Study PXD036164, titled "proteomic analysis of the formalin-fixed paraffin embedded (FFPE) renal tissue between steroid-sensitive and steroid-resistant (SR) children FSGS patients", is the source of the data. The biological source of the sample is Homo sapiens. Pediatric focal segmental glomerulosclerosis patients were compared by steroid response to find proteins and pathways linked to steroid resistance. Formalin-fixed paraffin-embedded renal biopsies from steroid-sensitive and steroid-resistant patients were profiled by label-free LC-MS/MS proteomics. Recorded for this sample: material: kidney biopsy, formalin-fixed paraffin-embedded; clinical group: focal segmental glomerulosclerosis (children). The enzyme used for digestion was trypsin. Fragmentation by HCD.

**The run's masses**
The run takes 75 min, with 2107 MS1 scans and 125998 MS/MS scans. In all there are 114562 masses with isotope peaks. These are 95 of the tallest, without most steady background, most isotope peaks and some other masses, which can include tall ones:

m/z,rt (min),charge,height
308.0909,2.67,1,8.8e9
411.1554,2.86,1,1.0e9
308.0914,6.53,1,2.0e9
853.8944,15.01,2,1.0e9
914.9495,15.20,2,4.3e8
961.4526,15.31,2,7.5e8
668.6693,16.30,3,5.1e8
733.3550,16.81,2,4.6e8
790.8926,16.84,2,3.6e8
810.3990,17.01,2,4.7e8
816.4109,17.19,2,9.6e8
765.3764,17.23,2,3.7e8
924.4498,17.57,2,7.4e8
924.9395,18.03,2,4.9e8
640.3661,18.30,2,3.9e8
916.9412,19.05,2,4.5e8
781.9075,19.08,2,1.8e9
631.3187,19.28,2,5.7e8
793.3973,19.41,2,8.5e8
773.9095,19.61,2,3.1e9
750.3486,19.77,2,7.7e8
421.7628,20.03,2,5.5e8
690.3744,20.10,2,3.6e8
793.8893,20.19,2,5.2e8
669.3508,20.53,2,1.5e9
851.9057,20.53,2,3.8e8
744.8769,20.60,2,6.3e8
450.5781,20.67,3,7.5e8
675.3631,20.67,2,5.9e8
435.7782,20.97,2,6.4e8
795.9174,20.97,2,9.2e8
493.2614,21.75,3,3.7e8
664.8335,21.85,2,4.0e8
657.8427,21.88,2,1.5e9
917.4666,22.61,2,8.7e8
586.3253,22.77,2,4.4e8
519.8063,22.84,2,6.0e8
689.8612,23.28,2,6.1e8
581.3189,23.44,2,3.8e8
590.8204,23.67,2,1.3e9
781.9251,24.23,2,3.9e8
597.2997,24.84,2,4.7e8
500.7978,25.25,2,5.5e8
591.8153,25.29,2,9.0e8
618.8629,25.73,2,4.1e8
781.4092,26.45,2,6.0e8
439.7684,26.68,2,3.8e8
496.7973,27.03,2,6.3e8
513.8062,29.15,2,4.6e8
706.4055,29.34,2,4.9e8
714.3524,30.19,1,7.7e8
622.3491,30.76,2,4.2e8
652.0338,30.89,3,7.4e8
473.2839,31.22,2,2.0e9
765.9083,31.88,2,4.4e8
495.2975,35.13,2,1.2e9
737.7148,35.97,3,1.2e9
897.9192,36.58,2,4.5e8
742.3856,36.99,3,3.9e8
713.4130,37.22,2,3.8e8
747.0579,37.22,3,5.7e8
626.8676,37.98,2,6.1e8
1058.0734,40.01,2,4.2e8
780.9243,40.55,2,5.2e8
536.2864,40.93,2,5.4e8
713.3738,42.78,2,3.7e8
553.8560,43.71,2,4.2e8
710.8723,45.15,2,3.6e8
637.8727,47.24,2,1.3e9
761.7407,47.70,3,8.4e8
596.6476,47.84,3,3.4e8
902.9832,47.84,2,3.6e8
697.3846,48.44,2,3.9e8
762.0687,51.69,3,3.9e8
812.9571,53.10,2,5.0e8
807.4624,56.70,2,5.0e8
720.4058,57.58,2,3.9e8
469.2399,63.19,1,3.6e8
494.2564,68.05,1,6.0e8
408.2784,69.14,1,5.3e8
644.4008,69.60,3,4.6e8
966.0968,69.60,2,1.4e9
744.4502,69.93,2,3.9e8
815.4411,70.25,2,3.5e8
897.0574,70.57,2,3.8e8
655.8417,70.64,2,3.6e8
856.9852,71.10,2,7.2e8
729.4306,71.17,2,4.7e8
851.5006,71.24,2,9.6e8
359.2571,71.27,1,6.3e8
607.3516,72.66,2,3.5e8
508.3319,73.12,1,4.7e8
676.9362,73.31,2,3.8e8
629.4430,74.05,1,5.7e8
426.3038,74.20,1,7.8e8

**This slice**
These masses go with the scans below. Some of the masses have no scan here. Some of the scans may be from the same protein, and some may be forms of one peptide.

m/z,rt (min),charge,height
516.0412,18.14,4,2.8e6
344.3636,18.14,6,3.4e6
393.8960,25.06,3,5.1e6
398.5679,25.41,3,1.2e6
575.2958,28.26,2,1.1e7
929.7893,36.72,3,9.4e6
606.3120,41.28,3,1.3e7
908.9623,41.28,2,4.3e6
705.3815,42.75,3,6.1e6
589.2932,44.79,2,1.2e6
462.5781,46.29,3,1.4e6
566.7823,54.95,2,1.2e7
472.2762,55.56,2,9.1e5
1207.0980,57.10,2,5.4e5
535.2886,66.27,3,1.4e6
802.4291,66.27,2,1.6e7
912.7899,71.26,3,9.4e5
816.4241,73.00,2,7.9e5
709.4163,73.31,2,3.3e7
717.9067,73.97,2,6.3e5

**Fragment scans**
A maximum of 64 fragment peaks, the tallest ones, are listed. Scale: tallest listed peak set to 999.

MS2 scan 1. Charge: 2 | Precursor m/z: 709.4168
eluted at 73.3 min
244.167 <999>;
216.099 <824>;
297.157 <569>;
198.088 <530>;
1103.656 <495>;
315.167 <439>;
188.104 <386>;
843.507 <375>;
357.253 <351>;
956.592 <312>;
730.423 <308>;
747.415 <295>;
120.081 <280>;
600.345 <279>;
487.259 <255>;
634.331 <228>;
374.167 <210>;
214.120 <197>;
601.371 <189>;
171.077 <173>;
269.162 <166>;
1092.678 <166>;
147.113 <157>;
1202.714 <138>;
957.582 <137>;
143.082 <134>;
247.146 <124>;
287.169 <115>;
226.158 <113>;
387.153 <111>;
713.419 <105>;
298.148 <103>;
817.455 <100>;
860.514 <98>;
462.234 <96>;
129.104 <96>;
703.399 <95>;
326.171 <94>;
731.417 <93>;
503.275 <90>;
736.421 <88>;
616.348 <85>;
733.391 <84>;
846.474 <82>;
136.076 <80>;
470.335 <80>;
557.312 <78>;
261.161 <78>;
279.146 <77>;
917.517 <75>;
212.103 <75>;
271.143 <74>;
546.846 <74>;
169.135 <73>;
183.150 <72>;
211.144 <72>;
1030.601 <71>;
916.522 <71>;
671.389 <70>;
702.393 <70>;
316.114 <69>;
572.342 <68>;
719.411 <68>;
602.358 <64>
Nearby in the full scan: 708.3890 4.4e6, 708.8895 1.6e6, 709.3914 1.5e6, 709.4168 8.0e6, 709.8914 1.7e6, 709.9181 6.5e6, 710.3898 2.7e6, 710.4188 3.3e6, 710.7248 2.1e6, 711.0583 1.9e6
Marked peaks:
147.113,y1 +K
244.167,y2 +P
357.253,y3 +L
470.335,y4 +L
601.371,y5 +M
730.423,y6 +E
843.507,y7 +I
956.592,y8 +L
1103.656,y9 +F
1202.714,y10 +V
216.099,b2 +NT
315.167,b3 +V
462.234,b4 +F
817.455,b7 +LIE
129.104,y1-H2O
226.158,y2-H2O
198.088,b2-H2O
297.157,b3-H2O
557.312,b5-H2O
671.389,b6-NH3
188.104,a2
287.169,a3
183.150,internal-LP-CO
211.144,internal-LP
247.146,internal-VF
261.161,internal-FL
487.259,internal-LIEM
120.081,immonium F
Likeliest peptide: NTVFLIEMLLPK (very strong, 99%)
Protein: Diamine oxidase [copper-containing] (AOC1, P19801)

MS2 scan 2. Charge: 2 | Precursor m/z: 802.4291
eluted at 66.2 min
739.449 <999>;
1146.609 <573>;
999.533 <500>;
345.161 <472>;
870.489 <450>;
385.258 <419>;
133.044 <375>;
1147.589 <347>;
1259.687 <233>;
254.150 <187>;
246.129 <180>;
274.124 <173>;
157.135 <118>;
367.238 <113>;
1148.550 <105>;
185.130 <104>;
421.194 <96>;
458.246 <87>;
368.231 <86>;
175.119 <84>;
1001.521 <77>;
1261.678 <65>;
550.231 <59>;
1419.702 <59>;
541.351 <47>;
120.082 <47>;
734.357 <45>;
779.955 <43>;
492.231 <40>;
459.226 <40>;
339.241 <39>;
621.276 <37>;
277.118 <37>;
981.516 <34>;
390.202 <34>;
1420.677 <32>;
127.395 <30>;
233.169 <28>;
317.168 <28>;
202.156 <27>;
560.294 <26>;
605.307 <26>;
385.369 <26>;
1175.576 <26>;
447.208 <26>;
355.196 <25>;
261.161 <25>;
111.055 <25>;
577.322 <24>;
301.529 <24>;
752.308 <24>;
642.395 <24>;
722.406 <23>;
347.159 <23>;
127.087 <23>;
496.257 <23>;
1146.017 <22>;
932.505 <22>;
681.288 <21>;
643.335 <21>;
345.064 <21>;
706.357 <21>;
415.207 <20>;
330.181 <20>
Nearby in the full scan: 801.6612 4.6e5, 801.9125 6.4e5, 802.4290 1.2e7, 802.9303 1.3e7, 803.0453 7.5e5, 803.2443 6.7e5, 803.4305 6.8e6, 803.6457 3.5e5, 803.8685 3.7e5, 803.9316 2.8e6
Marked peaks:
175.119,y1 +R
385.258,y3 +PL
541.351,y5 +GV
642.395,y6 +T
739.449,y7 +P
870.489,y8 +M
999.533,y9 +E
1146.609,y10 +F
1259.687,y11 +L
185.130,b2 +AL
345.161,b3 +C(cam)
458.246,b4 +L
605.307,b5 +F
734.357,b6 +E
368.231,y3-NH3
981.516,y9-H2O
157.135,a2
317.168,a3
577.322,a5
246.129,internal-LC(cam)-CO
254.150,internal-GVP
261.161,internal-LF
274.124,internal-LC(cam)
277.118,internal-FE
355.196,internal-PTGV
367.238,internal-GVPL
390.202,internal-LFE
421.194,internal-C(cam)LF
550.231,internal-C(cam)LFE
120.082,immonium F
133.044,immonium C(cam)
Likeliest peptide: ALC(cam)LFEMPTGVPLR (very strong, 99%)
Protein: Diamine oxidase [copper-containing] (AOC1, P19801)

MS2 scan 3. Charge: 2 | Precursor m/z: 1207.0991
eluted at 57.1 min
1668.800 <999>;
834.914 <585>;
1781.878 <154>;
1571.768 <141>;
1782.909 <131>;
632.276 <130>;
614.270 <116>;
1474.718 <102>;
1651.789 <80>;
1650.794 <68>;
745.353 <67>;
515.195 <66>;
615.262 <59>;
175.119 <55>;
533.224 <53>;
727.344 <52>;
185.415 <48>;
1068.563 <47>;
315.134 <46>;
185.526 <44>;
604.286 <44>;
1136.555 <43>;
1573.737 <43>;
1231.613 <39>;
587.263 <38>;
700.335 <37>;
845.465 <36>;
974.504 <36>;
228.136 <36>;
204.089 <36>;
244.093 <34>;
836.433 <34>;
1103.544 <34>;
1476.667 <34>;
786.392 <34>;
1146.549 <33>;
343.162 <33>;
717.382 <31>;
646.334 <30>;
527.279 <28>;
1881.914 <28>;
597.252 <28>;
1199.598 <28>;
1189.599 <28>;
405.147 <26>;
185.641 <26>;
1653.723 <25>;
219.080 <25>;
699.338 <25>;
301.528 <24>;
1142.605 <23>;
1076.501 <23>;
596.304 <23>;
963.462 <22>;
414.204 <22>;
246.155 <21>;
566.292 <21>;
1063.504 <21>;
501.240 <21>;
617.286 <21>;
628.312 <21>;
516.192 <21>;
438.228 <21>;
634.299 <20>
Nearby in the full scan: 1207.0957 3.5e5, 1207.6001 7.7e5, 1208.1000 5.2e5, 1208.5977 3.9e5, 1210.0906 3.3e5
Marked peaks:
175.119,y1 +R
246.155,y2 +A
845.465,y7
974.504,y8 +E
1103.544,y9 +E
1231.613,y10 +Q
1474.718,y12 +GW
1571.768,y13 +P
786.392,y13^2
1668.800,y14 +P
834.914,y14^2
1781.878,y15 +L
219.080,b2 +SM
405.147,b4 +AD
632.276,b6 +QV
745.353,b7 +L
700.335,y11-H2O^2
1650.794,y14-H2O
1651.789,y14-NH3
515.195,b5-H2O
614.270,b6-H2O
727.344,b7-H2O
228.136,internal-QV
244.093,internal-DQ
343.162,internal-DQV
Likeliest peptide: SMADQVLPPGWQEEQAITWAR (very strong, 99%)
Protein: Diamine oxidase [copper-containing] (AOC1, P19801)

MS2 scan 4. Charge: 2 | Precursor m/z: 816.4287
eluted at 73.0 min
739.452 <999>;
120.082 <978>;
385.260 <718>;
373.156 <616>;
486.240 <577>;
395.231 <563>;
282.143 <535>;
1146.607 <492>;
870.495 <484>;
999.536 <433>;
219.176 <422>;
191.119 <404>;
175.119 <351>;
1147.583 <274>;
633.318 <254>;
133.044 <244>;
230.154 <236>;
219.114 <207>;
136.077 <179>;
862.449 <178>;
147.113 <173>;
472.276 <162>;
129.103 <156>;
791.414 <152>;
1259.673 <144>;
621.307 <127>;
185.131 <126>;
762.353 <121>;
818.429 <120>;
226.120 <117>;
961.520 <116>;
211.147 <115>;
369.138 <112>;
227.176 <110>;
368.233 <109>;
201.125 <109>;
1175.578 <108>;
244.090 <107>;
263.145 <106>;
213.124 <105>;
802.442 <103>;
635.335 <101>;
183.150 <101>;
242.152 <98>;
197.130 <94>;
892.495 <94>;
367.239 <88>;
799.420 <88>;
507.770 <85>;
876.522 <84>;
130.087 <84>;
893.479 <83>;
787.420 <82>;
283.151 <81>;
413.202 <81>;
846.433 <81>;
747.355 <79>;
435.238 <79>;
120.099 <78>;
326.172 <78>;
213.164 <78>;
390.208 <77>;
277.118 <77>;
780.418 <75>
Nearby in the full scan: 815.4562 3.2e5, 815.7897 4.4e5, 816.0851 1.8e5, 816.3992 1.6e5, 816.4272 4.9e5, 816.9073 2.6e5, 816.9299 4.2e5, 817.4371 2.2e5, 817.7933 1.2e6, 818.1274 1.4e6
Relative to scan 2, the neutral mass is about 28.00 Da heavier. Recurring here: that scan's y1, y3, y7, y8, y9, y10 and y11. Moved by the same mass: scan 2's b2 to 213.124, b3 to 373.156, b4 to 486.240, b5 to 633.318, b6 to 762.353.
Marked peaks:
175.119,y1 +R
385.260,y3 +PL
739.452,y7
870.495,y8 +M
999.536,y9 +E
1146.607,y10 +F
1259.673,y11 +L
213.124,b2 +(fo)-AL
373.156,b3 +C(cam)
486.240,b4 +L
633.318,b5 +F
762.353,b6 +E
368.233,y3-NH3
185.131,a2
183.150,internal-PL-CO
197.130,internal-VP
211.147,internal-PL
277.118,internal-FE
367.239,internal-GVPL
390.208,internal-LFE
120.082,immonium F
133.044,immonium C(cam)
Likeliest peptide: (fo)-ALC(cam)LFEMPTGVPLR (strong, 90%)
Protein: Diamine oxidase [copper-containing] (AOC1, P19801)

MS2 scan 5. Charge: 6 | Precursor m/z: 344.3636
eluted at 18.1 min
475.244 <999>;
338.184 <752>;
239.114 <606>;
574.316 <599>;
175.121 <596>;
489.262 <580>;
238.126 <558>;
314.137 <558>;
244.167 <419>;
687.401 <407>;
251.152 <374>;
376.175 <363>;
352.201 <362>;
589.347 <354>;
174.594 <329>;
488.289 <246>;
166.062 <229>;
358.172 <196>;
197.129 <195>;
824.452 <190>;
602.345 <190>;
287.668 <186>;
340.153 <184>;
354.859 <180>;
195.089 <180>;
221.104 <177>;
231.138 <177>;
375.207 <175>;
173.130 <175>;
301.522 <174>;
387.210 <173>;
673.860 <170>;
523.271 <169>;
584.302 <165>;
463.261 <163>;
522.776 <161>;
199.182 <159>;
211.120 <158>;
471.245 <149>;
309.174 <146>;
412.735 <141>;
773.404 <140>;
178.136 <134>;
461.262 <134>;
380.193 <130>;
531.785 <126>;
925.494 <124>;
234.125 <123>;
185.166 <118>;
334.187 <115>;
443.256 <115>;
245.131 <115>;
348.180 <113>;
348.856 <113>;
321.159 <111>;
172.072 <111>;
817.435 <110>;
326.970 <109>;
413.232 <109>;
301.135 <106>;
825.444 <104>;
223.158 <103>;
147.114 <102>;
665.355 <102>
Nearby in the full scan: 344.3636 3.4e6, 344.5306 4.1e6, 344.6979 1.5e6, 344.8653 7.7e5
Marked peaks:
175.121,y1 +R
338.184,y2 +Y
475.244,y3 +H
238.126,y3^2
574.316,y4 +V
687.401,y5 +L
824.452,y6 +H
412.735,y6^2
925.494,y7 +T
463.261,y7^2
309.174,y7^3
531.785,y8^2 +H
354.859,y8^3
673.860,y11^2 +GNI
251.152,b2 +LH
352.201,b3 +T
489.262,b4 +H
245.131,b4^2
602.345,b5 +L
413.232,b11^3
321.159,y2-NH3
522.776,y8-H2O^2
523.271,y8-NH3^2
665.355,y11-NH3^2
334.187,b3-H2O
471.245,b4-H2O
223.158,a2
461.262,a4
172.072,internal-GN
211.120,internal-HT-CO
221.104,internal-HT-H2O
239.114,internal-HT
376.175,internal-HTH
Likeliest peptide: LHTHLIGNIHTHLVHYR (very strong, 99%)
Protein: Diamine oxidase [copper-containing] (AOC1, P19801)

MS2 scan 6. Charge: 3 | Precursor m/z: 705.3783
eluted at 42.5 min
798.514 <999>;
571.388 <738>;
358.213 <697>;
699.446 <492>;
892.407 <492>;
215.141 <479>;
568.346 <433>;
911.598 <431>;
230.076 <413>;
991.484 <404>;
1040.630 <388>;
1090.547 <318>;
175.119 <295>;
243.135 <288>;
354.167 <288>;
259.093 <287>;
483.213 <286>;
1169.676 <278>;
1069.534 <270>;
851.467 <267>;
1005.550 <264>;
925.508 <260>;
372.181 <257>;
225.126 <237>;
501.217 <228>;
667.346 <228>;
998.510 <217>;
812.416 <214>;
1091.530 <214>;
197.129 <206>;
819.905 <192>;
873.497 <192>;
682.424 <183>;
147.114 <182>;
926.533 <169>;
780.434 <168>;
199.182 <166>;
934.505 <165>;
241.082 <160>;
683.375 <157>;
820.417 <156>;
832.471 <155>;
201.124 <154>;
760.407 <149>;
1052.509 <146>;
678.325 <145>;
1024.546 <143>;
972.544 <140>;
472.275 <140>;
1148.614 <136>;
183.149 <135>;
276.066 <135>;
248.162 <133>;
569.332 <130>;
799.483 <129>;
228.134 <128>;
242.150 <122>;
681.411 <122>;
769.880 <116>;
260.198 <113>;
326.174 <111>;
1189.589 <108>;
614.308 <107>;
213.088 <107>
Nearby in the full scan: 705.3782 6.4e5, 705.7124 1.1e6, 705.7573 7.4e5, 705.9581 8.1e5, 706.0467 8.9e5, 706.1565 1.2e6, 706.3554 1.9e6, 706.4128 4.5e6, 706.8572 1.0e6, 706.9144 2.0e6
Marked peaks:
147.114,y1 +K
358.213,y4 +PGG
568.346,y6 +PL
683.375,y7 +D
812.416,y8 +E
925.508,y9 +L
892.407,b8
991.484,b9 +V
1090.547,b10 +V
326.174,internal-DPL
Likeliest peptide: K(me)YADGEVDVVVLEDPLPGGK (very weak, 20%) / KYADGE(me)VDVVVLEDPLPGGK (very weak, 5%) / KYAD(me)GEVDVVVLEDPLPGGK (very weak, 5%) / KYADGEVD(me)VVVLEDPLPGGK (very weak, 5%)
Positional isomers that this scan does not fully resolve.
Protein: Diamine oxidase [copper-containing] (AOC1, P19801), if the peptide is right

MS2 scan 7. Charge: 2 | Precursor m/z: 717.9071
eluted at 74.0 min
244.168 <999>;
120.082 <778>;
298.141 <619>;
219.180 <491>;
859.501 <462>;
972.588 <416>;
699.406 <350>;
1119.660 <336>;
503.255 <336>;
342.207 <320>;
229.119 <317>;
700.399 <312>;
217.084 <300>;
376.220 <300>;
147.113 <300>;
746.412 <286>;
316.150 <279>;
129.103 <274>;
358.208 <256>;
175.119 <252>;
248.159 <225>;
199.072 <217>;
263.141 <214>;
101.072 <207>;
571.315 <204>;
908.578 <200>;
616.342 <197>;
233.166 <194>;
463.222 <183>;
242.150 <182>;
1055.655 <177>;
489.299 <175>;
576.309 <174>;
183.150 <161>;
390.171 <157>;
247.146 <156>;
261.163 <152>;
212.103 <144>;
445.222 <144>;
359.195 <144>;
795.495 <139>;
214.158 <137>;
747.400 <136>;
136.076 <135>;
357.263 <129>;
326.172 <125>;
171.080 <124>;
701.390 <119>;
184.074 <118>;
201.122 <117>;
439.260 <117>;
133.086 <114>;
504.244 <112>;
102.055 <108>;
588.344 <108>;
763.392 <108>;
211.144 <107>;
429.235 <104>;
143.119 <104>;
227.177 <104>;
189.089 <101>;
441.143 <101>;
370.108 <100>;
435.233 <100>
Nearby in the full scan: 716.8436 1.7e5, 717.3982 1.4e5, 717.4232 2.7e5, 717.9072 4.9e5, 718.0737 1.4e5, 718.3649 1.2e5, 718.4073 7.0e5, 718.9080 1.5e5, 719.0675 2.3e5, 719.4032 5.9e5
Marked peaks:
147.113,y1 +K
244.168,y2 +P
746.412,y6
859.501,y7 +I
972.588,y8 +L
1119.660,y9 +F
217.084,b2 +N(deam)T
316.150,b3 +V
463.222,b4 +F
576.309,b5 +L
129.103,y1-H2O
1055.655,y9-CH4SO
199.072,b2-H2O
298.141,b3-H2O
189.089,a2
390.171,internal-IEM(ox)
503.255,internal-LIEM(ox)
102.055,immonium E
120.082,immonium F
Likeliest peptide: N(deam)TVFLIEM(ox)LLPK (very strong, 98%)
Protein: Diamine oxidase [copper-containing] (AOC1, P19801)

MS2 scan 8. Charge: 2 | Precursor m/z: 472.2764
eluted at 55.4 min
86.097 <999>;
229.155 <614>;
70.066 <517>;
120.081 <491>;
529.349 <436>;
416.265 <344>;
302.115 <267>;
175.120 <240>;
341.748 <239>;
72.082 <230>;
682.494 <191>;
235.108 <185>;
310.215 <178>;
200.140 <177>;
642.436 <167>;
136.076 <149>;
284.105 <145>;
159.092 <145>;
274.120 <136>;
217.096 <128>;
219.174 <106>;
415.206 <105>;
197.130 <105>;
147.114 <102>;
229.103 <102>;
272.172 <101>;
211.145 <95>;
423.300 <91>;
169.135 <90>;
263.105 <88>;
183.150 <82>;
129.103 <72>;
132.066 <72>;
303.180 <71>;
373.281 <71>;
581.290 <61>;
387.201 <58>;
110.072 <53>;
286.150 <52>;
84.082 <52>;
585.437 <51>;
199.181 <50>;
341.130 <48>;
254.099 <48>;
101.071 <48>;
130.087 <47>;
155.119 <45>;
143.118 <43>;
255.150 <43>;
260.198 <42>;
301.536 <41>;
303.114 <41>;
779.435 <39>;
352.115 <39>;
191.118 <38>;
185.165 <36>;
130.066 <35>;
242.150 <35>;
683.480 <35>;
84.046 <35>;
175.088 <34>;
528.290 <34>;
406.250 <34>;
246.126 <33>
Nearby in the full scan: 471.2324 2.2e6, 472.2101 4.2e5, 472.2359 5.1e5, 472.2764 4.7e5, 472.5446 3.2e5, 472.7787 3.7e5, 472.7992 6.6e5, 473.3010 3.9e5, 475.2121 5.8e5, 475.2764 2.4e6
Marked peaks:
175.120,y1 +R
303.180,y2 +Q
416.265,y3 +I
529.349,y4 +I
642.436,y5 +L
302.115,b2 +(fo)-SW
415.206,b3 +L
528.290,b4 +I
286.150,y2-NH3
406.250,y6-NH3^2
284.105,b2-H2O
274.120,a2
387.201,a3
84.046,immonium Q-NH3
86.097,immonium L/I
101.071,immonium Q
159.092,immonium W
Likeliest peptide: (fo)-SWLIIQR (strong, 85%)
Protein: Diamine oxidase [copper-containing] (AOC1, P19801)

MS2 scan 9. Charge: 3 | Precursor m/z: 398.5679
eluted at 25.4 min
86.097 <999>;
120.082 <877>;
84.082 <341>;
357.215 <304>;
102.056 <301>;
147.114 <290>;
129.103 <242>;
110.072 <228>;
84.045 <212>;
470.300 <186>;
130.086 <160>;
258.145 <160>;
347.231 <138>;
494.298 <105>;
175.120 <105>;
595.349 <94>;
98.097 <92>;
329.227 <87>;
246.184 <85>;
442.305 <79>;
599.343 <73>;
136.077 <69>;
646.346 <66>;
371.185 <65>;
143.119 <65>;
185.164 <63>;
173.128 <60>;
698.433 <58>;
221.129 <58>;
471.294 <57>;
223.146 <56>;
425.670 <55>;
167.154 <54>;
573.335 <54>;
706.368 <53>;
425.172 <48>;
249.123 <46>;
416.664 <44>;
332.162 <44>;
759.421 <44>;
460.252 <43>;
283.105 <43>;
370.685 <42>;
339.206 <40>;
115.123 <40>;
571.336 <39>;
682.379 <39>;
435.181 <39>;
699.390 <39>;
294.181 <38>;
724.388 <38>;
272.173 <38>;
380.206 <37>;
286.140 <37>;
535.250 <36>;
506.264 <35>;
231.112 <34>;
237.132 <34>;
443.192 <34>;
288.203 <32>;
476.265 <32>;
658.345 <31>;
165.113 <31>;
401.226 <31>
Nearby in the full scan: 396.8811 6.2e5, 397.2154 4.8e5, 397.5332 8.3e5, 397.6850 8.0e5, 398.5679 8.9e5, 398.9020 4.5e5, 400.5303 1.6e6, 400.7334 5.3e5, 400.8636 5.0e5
Marked peaks: none made
Likeliest peptide: unassigned

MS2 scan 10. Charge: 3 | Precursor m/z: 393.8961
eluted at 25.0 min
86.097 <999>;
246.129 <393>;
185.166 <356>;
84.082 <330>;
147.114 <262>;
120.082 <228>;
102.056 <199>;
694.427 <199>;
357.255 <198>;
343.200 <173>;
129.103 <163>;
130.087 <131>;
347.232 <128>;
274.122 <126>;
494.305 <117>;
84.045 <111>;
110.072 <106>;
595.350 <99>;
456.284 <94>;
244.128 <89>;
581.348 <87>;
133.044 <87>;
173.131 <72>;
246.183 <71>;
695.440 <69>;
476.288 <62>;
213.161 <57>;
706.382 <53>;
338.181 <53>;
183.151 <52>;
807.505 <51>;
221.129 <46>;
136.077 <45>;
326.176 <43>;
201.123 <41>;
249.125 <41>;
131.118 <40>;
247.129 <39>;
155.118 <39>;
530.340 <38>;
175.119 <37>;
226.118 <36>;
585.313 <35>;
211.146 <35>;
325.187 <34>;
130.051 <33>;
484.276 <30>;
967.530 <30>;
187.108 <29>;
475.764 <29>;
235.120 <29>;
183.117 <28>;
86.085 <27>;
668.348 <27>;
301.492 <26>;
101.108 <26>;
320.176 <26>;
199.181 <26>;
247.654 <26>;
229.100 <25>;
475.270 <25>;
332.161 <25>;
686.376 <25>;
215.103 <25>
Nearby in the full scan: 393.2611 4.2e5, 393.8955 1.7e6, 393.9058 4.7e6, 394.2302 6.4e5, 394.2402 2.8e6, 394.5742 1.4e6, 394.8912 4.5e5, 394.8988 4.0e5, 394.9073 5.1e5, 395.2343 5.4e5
Marked peaks:
147.114,y1 +K
246.183,y2 +V
347.232,y3 +T
494.305,y4 +F
247.654,y4^2
595.350,y5 +T
244.128,b2 +KD
343.200,b3 +V
456.284,b4 +L
686.376,b6 +ET
129.103,y1-H2O
130.087,y1-NH3
476.288,y4-H2O
706.382,y6-H2O
226.118,b2-H2O
325.187,b3-H2O
326.176,b3-NH3
101.108,a1
173.131,internal-TV-CO
185.166,internal-VL-CO
187.108,internal-DV-CO
201.123,internal-TV
213.161,internal-VL
215.103,internal-DV
221.129,internal-TF-CO
249.125,internal-TF
84.045,immonium E-H2O
84.082,immonium K-NH3
86.097,immonium L/I
102.056,immonium E
120.082,immonium F
Likeliest peptide: KDVLETFTVK (very strong, 99%)
Protein: CD9 antigen (CD9, P21926)

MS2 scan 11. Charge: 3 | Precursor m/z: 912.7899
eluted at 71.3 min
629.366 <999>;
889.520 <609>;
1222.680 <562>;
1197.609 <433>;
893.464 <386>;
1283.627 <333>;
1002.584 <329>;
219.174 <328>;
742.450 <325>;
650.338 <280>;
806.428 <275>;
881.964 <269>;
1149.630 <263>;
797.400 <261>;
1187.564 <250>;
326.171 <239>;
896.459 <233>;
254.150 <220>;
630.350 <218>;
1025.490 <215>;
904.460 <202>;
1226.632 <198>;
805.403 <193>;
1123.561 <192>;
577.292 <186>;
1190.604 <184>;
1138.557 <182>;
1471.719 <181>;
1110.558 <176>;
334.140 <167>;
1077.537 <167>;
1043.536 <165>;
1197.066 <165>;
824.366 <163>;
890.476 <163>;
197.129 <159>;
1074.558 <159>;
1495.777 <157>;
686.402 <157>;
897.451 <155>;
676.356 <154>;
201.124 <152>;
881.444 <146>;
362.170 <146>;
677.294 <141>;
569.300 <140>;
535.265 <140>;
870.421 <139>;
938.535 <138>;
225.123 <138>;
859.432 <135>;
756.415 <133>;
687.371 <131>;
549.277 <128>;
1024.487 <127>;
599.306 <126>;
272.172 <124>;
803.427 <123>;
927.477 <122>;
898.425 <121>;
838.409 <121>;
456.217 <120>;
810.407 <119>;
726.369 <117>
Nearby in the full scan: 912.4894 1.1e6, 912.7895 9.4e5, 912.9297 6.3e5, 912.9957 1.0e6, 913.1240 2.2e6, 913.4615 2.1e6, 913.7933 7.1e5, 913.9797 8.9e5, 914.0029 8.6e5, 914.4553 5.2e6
Marked peaks:
272.172,y2 +PR
859.432,y9
797.400,y16^2
326.171,b3 +DLP
1471.719,b15
1025.490,b20^2
838.409,y17-NH3^2
1024.487,b10-H2O
1123.561,b11-H2O
201.124,a2
Likeliest peptide: DLPAGRHSHAVSTAAM(ox)TRSSVGAGEPR selected as M+2 (very weak, 25%) / DPSQVENLASSLQLITEC(cam)FRC(cam)LR (very weak, 5%)
The fragments do not clearly separate these candidates.
Protein: Host cell factor 1 (HCFC1, P51610), if the peptide is right

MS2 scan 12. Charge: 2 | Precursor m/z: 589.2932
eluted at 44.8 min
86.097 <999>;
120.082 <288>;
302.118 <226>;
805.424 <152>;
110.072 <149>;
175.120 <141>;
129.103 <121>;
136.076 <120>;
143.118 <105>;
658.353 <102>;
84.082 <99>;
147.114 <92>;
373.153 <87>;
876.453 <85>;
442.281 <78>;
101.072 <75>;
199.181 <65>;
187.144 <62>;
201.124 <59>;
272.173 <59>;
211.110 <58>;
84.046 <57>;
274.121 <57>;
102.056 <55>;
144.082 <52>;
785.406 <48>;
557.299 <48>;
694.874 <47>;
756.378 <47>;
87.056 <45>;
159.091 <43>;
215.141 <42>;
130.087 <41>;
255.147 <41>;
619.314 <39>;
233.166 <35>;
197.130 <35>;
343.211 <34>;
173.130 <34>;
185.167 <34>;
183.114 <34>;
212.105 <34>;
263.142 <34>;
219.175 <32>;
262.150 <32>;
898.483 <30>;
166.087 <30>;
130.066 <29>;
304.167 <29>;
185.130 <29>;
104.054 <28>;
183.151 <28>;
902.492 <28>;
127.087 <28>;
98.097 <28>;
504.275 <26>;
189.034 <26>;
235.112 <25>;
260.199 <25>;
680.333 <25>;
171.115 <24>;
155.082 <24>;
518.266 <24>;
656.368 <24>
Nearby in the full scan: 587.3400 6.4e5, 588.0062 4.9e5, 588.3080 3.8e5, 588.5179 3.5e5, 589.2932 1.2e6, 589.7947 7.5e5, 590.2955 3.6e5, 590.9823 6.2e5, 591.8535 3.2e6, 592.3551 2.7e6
Marked peaks:
175.120,y1 +R
272.173,y2 +P
343.211,y3 +A
442.281,y4 +V
557.299,y5 +D
658.353,y6 +T
805.424,y7 +F
876.453,y8 +A
189.034,b1 +(fo)-C(cam)
302.118,b2 +L
373.153,b3 +A
255.147,y2-NH3
274.121,a2
143.118,internal-VA-CO
171.115,internal-VA
185.130,internal-LA
86.097,immonium L/I
120.082,immonium F
Likeliest peptide: (fo)-C(cam)LAFTDVAPR (strong, 90%)
Protein: Diamine oxidase [copper-containing] (AOC1, P19801)

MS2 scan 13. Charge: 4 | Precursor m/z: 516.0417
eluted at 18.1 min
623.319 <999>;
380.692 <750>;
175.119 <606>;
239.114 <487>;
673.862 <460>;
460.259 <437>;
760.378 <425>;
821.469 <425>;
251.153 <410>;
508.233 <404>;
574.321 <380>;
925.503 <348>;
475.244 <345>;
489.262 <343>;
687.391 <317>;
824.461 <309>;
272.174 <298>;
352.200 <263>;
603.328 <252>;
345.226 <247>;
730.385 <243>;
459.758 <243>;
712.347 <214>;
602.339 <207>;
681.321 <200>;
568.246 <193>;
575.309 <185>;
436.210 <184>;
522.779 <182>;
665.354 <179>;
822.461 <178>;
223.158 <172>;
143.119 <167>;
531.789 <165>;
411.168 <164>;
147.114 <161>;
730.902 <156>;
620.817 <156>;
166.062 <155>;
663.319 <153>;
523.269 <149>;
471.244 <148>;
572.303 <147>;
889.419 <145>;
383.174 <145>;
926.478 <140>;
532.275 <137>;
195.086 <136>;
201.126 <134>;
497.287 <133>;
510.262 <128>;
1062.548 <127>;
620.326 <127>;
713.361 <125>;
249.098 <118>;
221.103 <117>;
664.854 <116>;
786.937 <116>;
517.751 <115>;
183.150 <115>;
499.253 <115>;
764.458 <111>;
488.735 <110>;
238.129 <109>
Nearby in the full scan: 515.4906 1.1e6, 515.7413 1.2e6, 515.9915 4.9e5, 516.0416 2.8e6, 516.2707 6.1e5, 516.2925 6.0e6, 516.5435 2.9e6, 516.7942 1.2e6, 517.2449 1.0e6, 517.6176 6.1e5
The same neutral mass as scan 5, at another charge and at about the same time. The peaks in common include that scan's y3, y3^2, y4, y5, y6, y7, y8^2 and y11^2.
Marked peaks:
175.119,y1 +R
475.244,y3 +HY
238.129,y3^2
574.321,y4 +V
687.391,y5 +L
824.461,y6 +H
925.503,y7 +T
1062.548,y8 +H
531.789,y8^2
673.862,y11^2 +GNI
730.385,y12^2 +I
786.937,y13^2 +L
251.153,b2 +LH
352.200,b3 +T
489.262,b4 +H
602.339,b5 +L
522.779,y8-H2O^2
523.269,y8-NH3^2
664.854,y11-H2O^2
665.354,y11-NH3^2
471.244,b4-H2O
223.158,a2
Likeliest peptide: LHTHLIGNIHTHLVHYR (very strong, 99%)
Protein: Diamine oxidase [copper-containing] (AOC1, P19801)

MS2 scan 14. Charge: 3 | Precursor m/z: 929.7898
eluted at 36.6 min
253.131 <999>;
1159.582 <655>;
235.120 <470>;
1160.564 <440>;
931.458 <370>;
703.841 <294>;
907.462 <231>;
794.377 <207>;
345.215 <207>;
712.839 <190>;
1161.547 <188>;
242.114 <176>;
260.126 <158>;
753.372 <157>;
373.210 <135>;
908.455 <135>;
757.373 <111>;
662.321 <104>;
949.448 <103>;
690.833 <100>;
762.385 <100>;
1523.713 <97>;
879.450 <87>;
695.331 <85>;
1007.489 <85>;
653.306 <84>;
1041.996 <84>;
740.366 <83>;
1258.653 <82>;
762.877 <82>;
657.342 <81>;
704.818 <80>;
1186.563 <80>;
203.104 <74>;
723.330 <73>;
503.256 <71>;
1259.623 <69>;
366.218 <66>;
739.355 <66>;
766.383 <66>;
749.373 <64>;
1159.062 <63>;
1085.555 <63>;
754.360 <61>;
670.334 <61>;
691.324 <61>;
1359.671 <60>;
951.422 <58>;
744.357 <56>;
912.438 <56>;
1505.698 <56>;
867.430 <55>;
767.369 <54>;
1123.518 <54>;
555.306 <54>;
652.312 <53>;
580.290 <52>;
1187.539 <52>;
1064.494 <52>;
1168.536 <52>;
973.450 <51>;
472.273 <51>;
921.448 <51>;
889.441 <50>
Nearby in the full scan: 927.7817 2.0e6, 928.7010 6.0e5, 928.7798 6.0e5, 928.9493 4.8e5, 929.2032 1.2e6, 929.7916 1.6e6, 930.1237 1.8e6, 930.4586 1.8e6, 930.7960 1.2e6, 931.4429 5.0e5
Marked peaks: none made
Likeliest peptide: no reliable match

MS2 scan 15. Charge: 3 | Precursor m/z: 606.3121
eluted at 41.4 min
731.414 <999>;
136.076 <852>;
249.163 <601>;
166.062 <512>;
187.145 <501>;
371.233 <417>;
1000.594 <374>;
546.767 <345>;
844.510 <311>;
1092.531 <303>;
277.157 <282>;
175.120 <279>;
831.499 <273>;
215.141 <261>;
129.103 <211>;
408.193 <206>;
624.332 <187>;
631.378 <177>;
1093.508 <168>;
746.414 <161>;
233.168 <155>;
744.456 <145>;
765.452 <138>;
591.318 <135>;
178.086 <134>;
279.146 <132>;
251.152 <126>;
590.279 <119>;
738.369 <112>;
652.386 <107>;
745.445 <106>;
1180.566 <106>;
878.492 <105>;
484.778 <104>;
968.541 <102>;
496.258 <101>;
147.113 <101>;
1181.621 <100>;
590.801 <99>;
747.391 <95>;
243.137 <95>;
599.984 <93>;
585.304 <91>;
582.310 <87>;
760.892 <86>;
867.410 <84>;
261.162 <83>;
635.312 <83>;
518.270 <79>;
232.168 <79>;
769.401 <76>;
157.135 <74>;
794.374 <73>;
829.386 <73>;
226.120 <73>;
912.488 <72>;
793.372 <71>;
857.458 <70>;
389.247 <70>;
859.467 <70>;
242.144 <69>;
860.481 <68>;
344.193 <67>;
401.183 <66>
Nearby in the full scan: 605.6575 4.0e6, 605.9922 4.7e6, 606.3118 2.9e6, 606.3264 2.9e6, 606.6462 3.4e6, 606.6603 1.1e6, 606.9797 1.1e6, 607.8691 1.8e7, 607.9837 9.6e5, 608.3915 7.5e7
Marked peaks:
147.113,y1 +K
624.332,y5
738.369,y6 +N
867.410,y7 +E
1092.531,y9 +PQ
546.767,y9^2
590.279,y10^2 +S
277.157,b2 +YL
129.103,y1-H2O
249.163,a2
136.076,immonium Y
Likeliest peptide: YLLFTSPQENPWGHK (very strong, 99%)
Protein: Diamine oxidase [copper-containing] (AOC1, P19801)

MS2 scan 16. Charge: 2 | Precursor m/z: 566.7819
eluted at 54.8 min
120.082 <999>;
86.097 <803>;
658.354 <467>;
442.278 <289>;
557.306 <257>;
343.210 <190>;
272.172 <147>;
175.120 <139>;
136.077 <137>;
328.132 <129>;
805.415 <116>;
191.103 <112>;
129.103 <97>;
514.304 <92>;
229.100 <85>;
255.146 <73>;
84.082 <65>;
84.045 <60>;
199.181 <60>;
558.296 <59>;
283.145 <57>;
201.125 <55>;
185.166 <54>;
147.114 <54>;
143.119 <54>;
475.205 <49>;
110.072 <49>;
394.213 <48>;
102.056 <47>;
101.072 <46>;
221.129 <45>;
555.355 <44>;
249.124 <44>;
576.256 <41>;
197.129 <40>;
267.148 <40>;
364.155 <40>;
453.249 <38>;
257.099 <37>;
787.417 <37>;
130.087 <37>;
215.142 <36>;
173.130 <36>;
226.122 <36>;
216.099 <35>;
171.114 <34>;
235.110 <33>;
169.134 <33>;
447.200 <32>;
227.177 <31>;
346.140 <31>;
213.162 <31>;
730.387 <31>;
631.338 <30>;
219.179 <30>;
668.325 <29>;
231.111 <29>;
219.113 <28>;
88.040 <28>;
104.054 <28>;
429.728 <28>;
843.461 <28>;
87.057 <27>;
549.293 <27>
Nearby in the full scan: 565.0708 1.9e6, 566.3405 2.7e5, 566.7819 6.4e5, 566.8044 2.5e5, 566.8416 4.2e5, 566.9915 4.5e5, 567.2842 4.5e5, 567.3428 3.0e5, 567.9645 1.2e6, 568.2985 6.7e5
Relative to scan 12, this peptide measures about 45.02 Da lighter. Recurring here: that scan's y1, y2, y3, y4, y5, y6 and y7. Shifted by that mass: scan 12's b2 to 257.099, b3 to 328.132.
Marked peaks:
175.120,y1 +R
272.172,y2 +P
343.210,y3 +A
442.278,y4 +V
557.306,y5 +D
658.354,y6 +T
805.415,y7 +F
257.099,b2 +C(pyrocam)L
328.132,b3 +A
475.205,b4 +F
576.256,b5 +T
255.146,y2-NH3
787.417,y7-H2O
394.213,y7-H2O^2
429.728,y8-H2O^2
229.100,a2
143.119,internal-VA-CO
171.114,internal-VA
219.113,internal-AF
221.129,internal-FT-CO
249.124,internal-FT
86.097,immonium L/I
88.040,immonium D
120.082,immonium F
Likeliest peptide: C(pyrocam)LAFTDVAPR (moderate, 75%)
Protein: Diamine oxidase [copper-containing] (AOC1, P19801), if the peptide is right

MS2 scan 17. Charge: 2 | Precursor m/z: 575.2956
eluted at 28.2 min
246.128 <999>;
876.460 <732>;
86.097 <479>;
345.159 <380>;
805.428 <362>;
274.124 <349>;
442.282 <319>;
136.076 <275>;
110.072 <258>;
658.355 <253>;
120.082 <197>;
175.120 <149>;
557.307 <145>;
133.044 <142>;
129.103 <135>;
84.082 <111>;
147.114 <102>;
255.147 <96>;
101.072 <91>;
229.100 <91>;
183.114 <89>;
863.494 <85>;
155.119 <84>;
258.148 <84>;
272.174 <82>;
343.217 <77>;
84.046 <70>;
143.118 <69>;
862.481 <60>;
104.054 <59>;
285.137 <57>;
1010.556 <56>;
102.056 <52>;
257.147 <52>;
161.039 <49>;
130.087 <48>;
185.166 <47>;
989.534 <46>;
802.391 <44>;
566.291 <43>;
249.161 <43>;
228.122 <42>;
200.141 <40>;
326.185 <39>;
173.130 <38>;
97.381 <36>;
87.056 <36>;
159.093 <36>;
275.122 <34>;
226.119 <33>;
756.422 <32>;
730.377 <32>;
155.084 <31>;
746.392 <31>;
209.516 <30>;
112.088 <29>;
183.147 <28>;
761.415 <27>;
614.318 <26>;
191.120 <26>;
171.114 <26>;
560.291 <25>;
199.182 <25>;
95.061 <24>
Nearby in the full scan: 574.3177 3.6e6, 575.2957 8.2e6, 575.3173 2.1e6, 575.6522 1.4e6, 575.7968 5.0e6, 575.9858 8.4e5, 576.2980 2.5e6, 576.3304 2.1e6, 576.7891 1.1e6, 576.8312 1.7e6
Against scan 12, this peptide measures about 28.00 Da lighter. The peaks in common include scan 12's y1, y2, y3, y4, y5, y6, y7 and y8. Moved by the same mass: that scan's b2 to 274.124, b3 to 345.159.
Marked peaks:
175.120,y1 +R
272.174,y2 +P
343.217,y3 +A
442.282,y4 +V
557.307,y5 +D
658.355,y6 +T
805.428,y7 +F
876.460,y8 +A
989.534,y9 +L
274.124,b2 +C(cam)L
345.159,b3 +A
255.147,y2-NH3
326.185,y3-NH3
133.044,a1
246.128,a2
566.291,prec-H2O^2
143.118,internal-VA-CO
171.114,internal-VA
86.097,immonium L/I
112.088,immonium R-NH3
120.082,immonium F
Likeliest peptide: C(cam)LAFTDVAPR (very strong, 99%)
Protein: Diamine oxidase [copper-containing] (AOC1, P19801)

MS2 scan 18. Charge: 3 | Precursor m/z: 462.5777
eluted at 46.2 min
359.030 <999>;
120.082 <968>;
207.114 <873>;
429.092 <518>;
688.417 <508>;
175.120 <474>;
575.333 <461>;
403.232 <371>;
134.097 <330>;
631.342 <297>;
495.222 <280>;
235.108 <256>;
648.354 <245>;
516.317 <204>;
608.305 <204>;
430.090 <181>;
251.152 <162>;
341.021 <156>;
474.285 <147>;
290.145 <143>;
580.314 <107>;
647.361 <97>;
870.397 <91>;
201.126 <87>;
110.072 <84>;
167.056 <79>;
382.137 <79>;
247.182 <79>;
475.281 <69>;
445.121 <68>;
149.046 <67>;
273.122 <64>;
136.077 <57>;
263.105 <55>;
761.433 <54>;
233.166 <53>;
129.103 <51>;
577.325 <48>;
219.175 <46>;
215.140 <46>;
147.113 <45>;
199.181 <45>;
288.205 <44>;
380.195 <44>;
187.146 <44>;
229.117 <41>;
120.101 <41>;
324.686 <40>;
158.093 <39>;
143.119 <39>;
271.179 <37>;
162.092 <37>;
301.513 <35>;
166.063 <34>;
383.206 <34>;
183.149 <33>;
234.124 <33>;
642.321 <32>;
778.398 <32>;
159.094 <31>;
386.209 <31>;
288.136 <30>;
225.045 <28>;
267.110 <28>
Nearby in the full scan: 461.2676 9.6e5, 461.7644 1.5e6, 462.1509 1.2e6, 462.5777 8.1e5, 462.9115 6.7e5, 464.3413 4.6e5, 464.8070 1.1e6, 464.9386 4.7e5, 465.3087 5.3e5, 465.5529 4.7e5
Marked peaks:
175.120,y1 +R
290.145,y2 +D
403.232,y3 +I
516.317,y4 +I
631.342,y5 +D
251.152,b2 +IH
380.195,b3 +E
495.222,b4 +D
608.305,b5 +I
870.397,b7 +FD
158.093,y1-NH3
273.122,y2-NH3
386.209,y3-NH3
580.314,a5
382.137,internal-HED
110.072,immonium H
120.082,immonium F
Likeliest peptide: IHEDIFDIIDR (very strong, 99%)
Protein: Tubulin gamma-1 chain (TUBG1, P23258) (or a close relative)

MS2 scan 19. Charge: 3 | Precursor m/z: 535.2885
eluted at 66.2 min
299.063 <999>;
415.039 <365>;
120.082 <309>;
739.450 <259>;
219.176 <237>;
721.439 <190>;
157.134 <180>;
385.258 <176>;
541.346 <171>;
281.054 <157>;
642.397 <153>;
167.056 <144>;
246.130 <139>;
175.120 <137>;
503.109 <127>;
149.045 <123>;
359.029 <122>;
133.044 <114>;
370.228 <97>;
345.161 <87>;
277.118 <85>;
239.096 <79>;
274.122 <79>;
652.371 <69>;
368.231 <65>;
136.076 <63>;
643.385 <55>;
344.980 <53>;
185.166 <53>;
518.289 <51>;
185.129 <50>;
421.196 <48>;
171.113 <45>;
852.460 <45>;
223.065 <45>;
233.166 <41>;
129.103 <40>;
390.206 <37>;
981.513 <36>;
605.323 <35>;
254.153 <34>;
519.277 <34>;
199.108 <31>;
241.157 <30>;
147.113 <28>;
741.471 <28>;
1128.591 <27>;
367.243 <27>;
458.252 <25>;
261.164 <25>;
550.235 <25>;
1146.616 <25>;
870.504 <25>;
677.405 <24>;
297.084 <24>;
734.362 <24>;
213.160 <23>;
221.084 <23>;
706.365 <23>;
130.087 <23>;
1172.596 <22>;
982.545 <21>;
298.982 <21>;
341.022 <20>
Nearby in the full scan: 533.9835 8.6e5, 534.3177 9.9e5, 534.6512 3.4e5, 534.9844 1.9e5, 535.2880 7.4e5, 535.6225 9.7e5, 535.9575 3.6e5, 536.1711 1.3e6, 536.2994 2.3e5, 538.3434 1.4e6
The same neutral mass as scan 2, in a different charge state and at about the same time. Shared peaks include that scan's b6, y1, y3, y5, y6, y7, y8 and y10.
Marked peaks:
175.120,y1 +R
385.258,y3 +PL
541.346,y5 +GV
642.397,y6 +T
739.450,y7 +P
370.228,y7^2
870.504,y8 +M
1146.616,y10 +FE
185.129,b2 +AL
345.161,b3 +C(cam)
458.252,b4 +L
605.323,b5 +F
734.362,b6 +E
368.231,y3-NH3
721.439,y7-H2O
981.513,y9-H2O
1128.591,y10-H2O
157.134,a2
706.365,a6
254.153,internal-GVP
390.206,internal-LFE
421.196,internal-C(cam)LF
550.235,internal-C(cam)LFE
120.082,immonium F
133.044,immonium C(cam)
Likeliest peptide: ALC(cam)LFEMPTGVPLR (very strong, 99%)
Protein: Diamine oxidase [copper-containing] (AOC1, P19801)

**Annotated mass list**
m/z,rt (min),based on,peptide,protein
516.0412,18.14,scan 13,LHTHLIGNIHTHLVHYR,AOC1
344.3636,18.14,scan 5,LHTHLIGNIHTHLVHYR,AOC1
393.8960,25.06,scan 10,KDVLETFTVK,CD9
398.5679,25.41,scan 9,unassigned,-
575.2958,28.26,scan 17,C(cam)LAFTDVAPR,AOC1
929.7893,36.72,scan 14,unassigned,-
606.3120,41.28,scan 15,YLLFTSPQENPWGHK,AOC1
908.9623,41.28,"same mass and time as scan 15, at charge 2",YLLFTSPQENPWGHK,AOC1
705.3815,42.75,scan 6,K(me)YADGEVDVVVLEDPLPGGK (only a guess),"AOC1, if the peptide is right"
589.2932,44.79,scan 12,(fo)-C(cam)LAFTDVAPR,AOC1
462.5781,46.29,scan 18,IHEDIFDIIDR,TUBG1 (or a close relative)
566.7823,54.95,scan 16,C(pyrocam)LAFTDVAPR (uncertain),"AOC1, if the peptide is right"
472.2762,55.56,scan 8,(fo)-SWLIIQR,AOC1
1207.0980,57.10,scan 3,SMADQVLPPGWQEEQAITWAR,AOC1
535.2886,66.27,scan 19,ALC(cam)LFEMPTGVPLR,AOC1
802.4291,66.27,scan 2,ALC(cam)LFEMPTGVPLR,AOC1
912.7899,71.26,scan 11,DLPAGRHSHAVSTAAM(ox)TRSSVGAGEPR selected as M+2 (only a guess),"HCFC1, if the peptide is right"
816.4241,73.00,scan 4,(fo)-ALC(cam)LFEMPTGVPLR,AOC1
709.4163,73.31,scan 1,NTVFLIEMLLPK,AOC1
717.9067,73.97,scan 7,N(deam)TVFLIEM(ox)LLPK,AOC1

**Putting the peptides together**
- Scans 1, 2, 3, 4, 5, 7, 8, 12, 13, 15, 17 and 19: 7 peptides of Diamine oxidase [copper-containing] (AOC1, P19801). These scans cover residues 67-78, 181-190, 199-205, 415-428, 501-517, 576-590 and 599-619 of its 751 residues. Scans 6 and 16 may belong here too.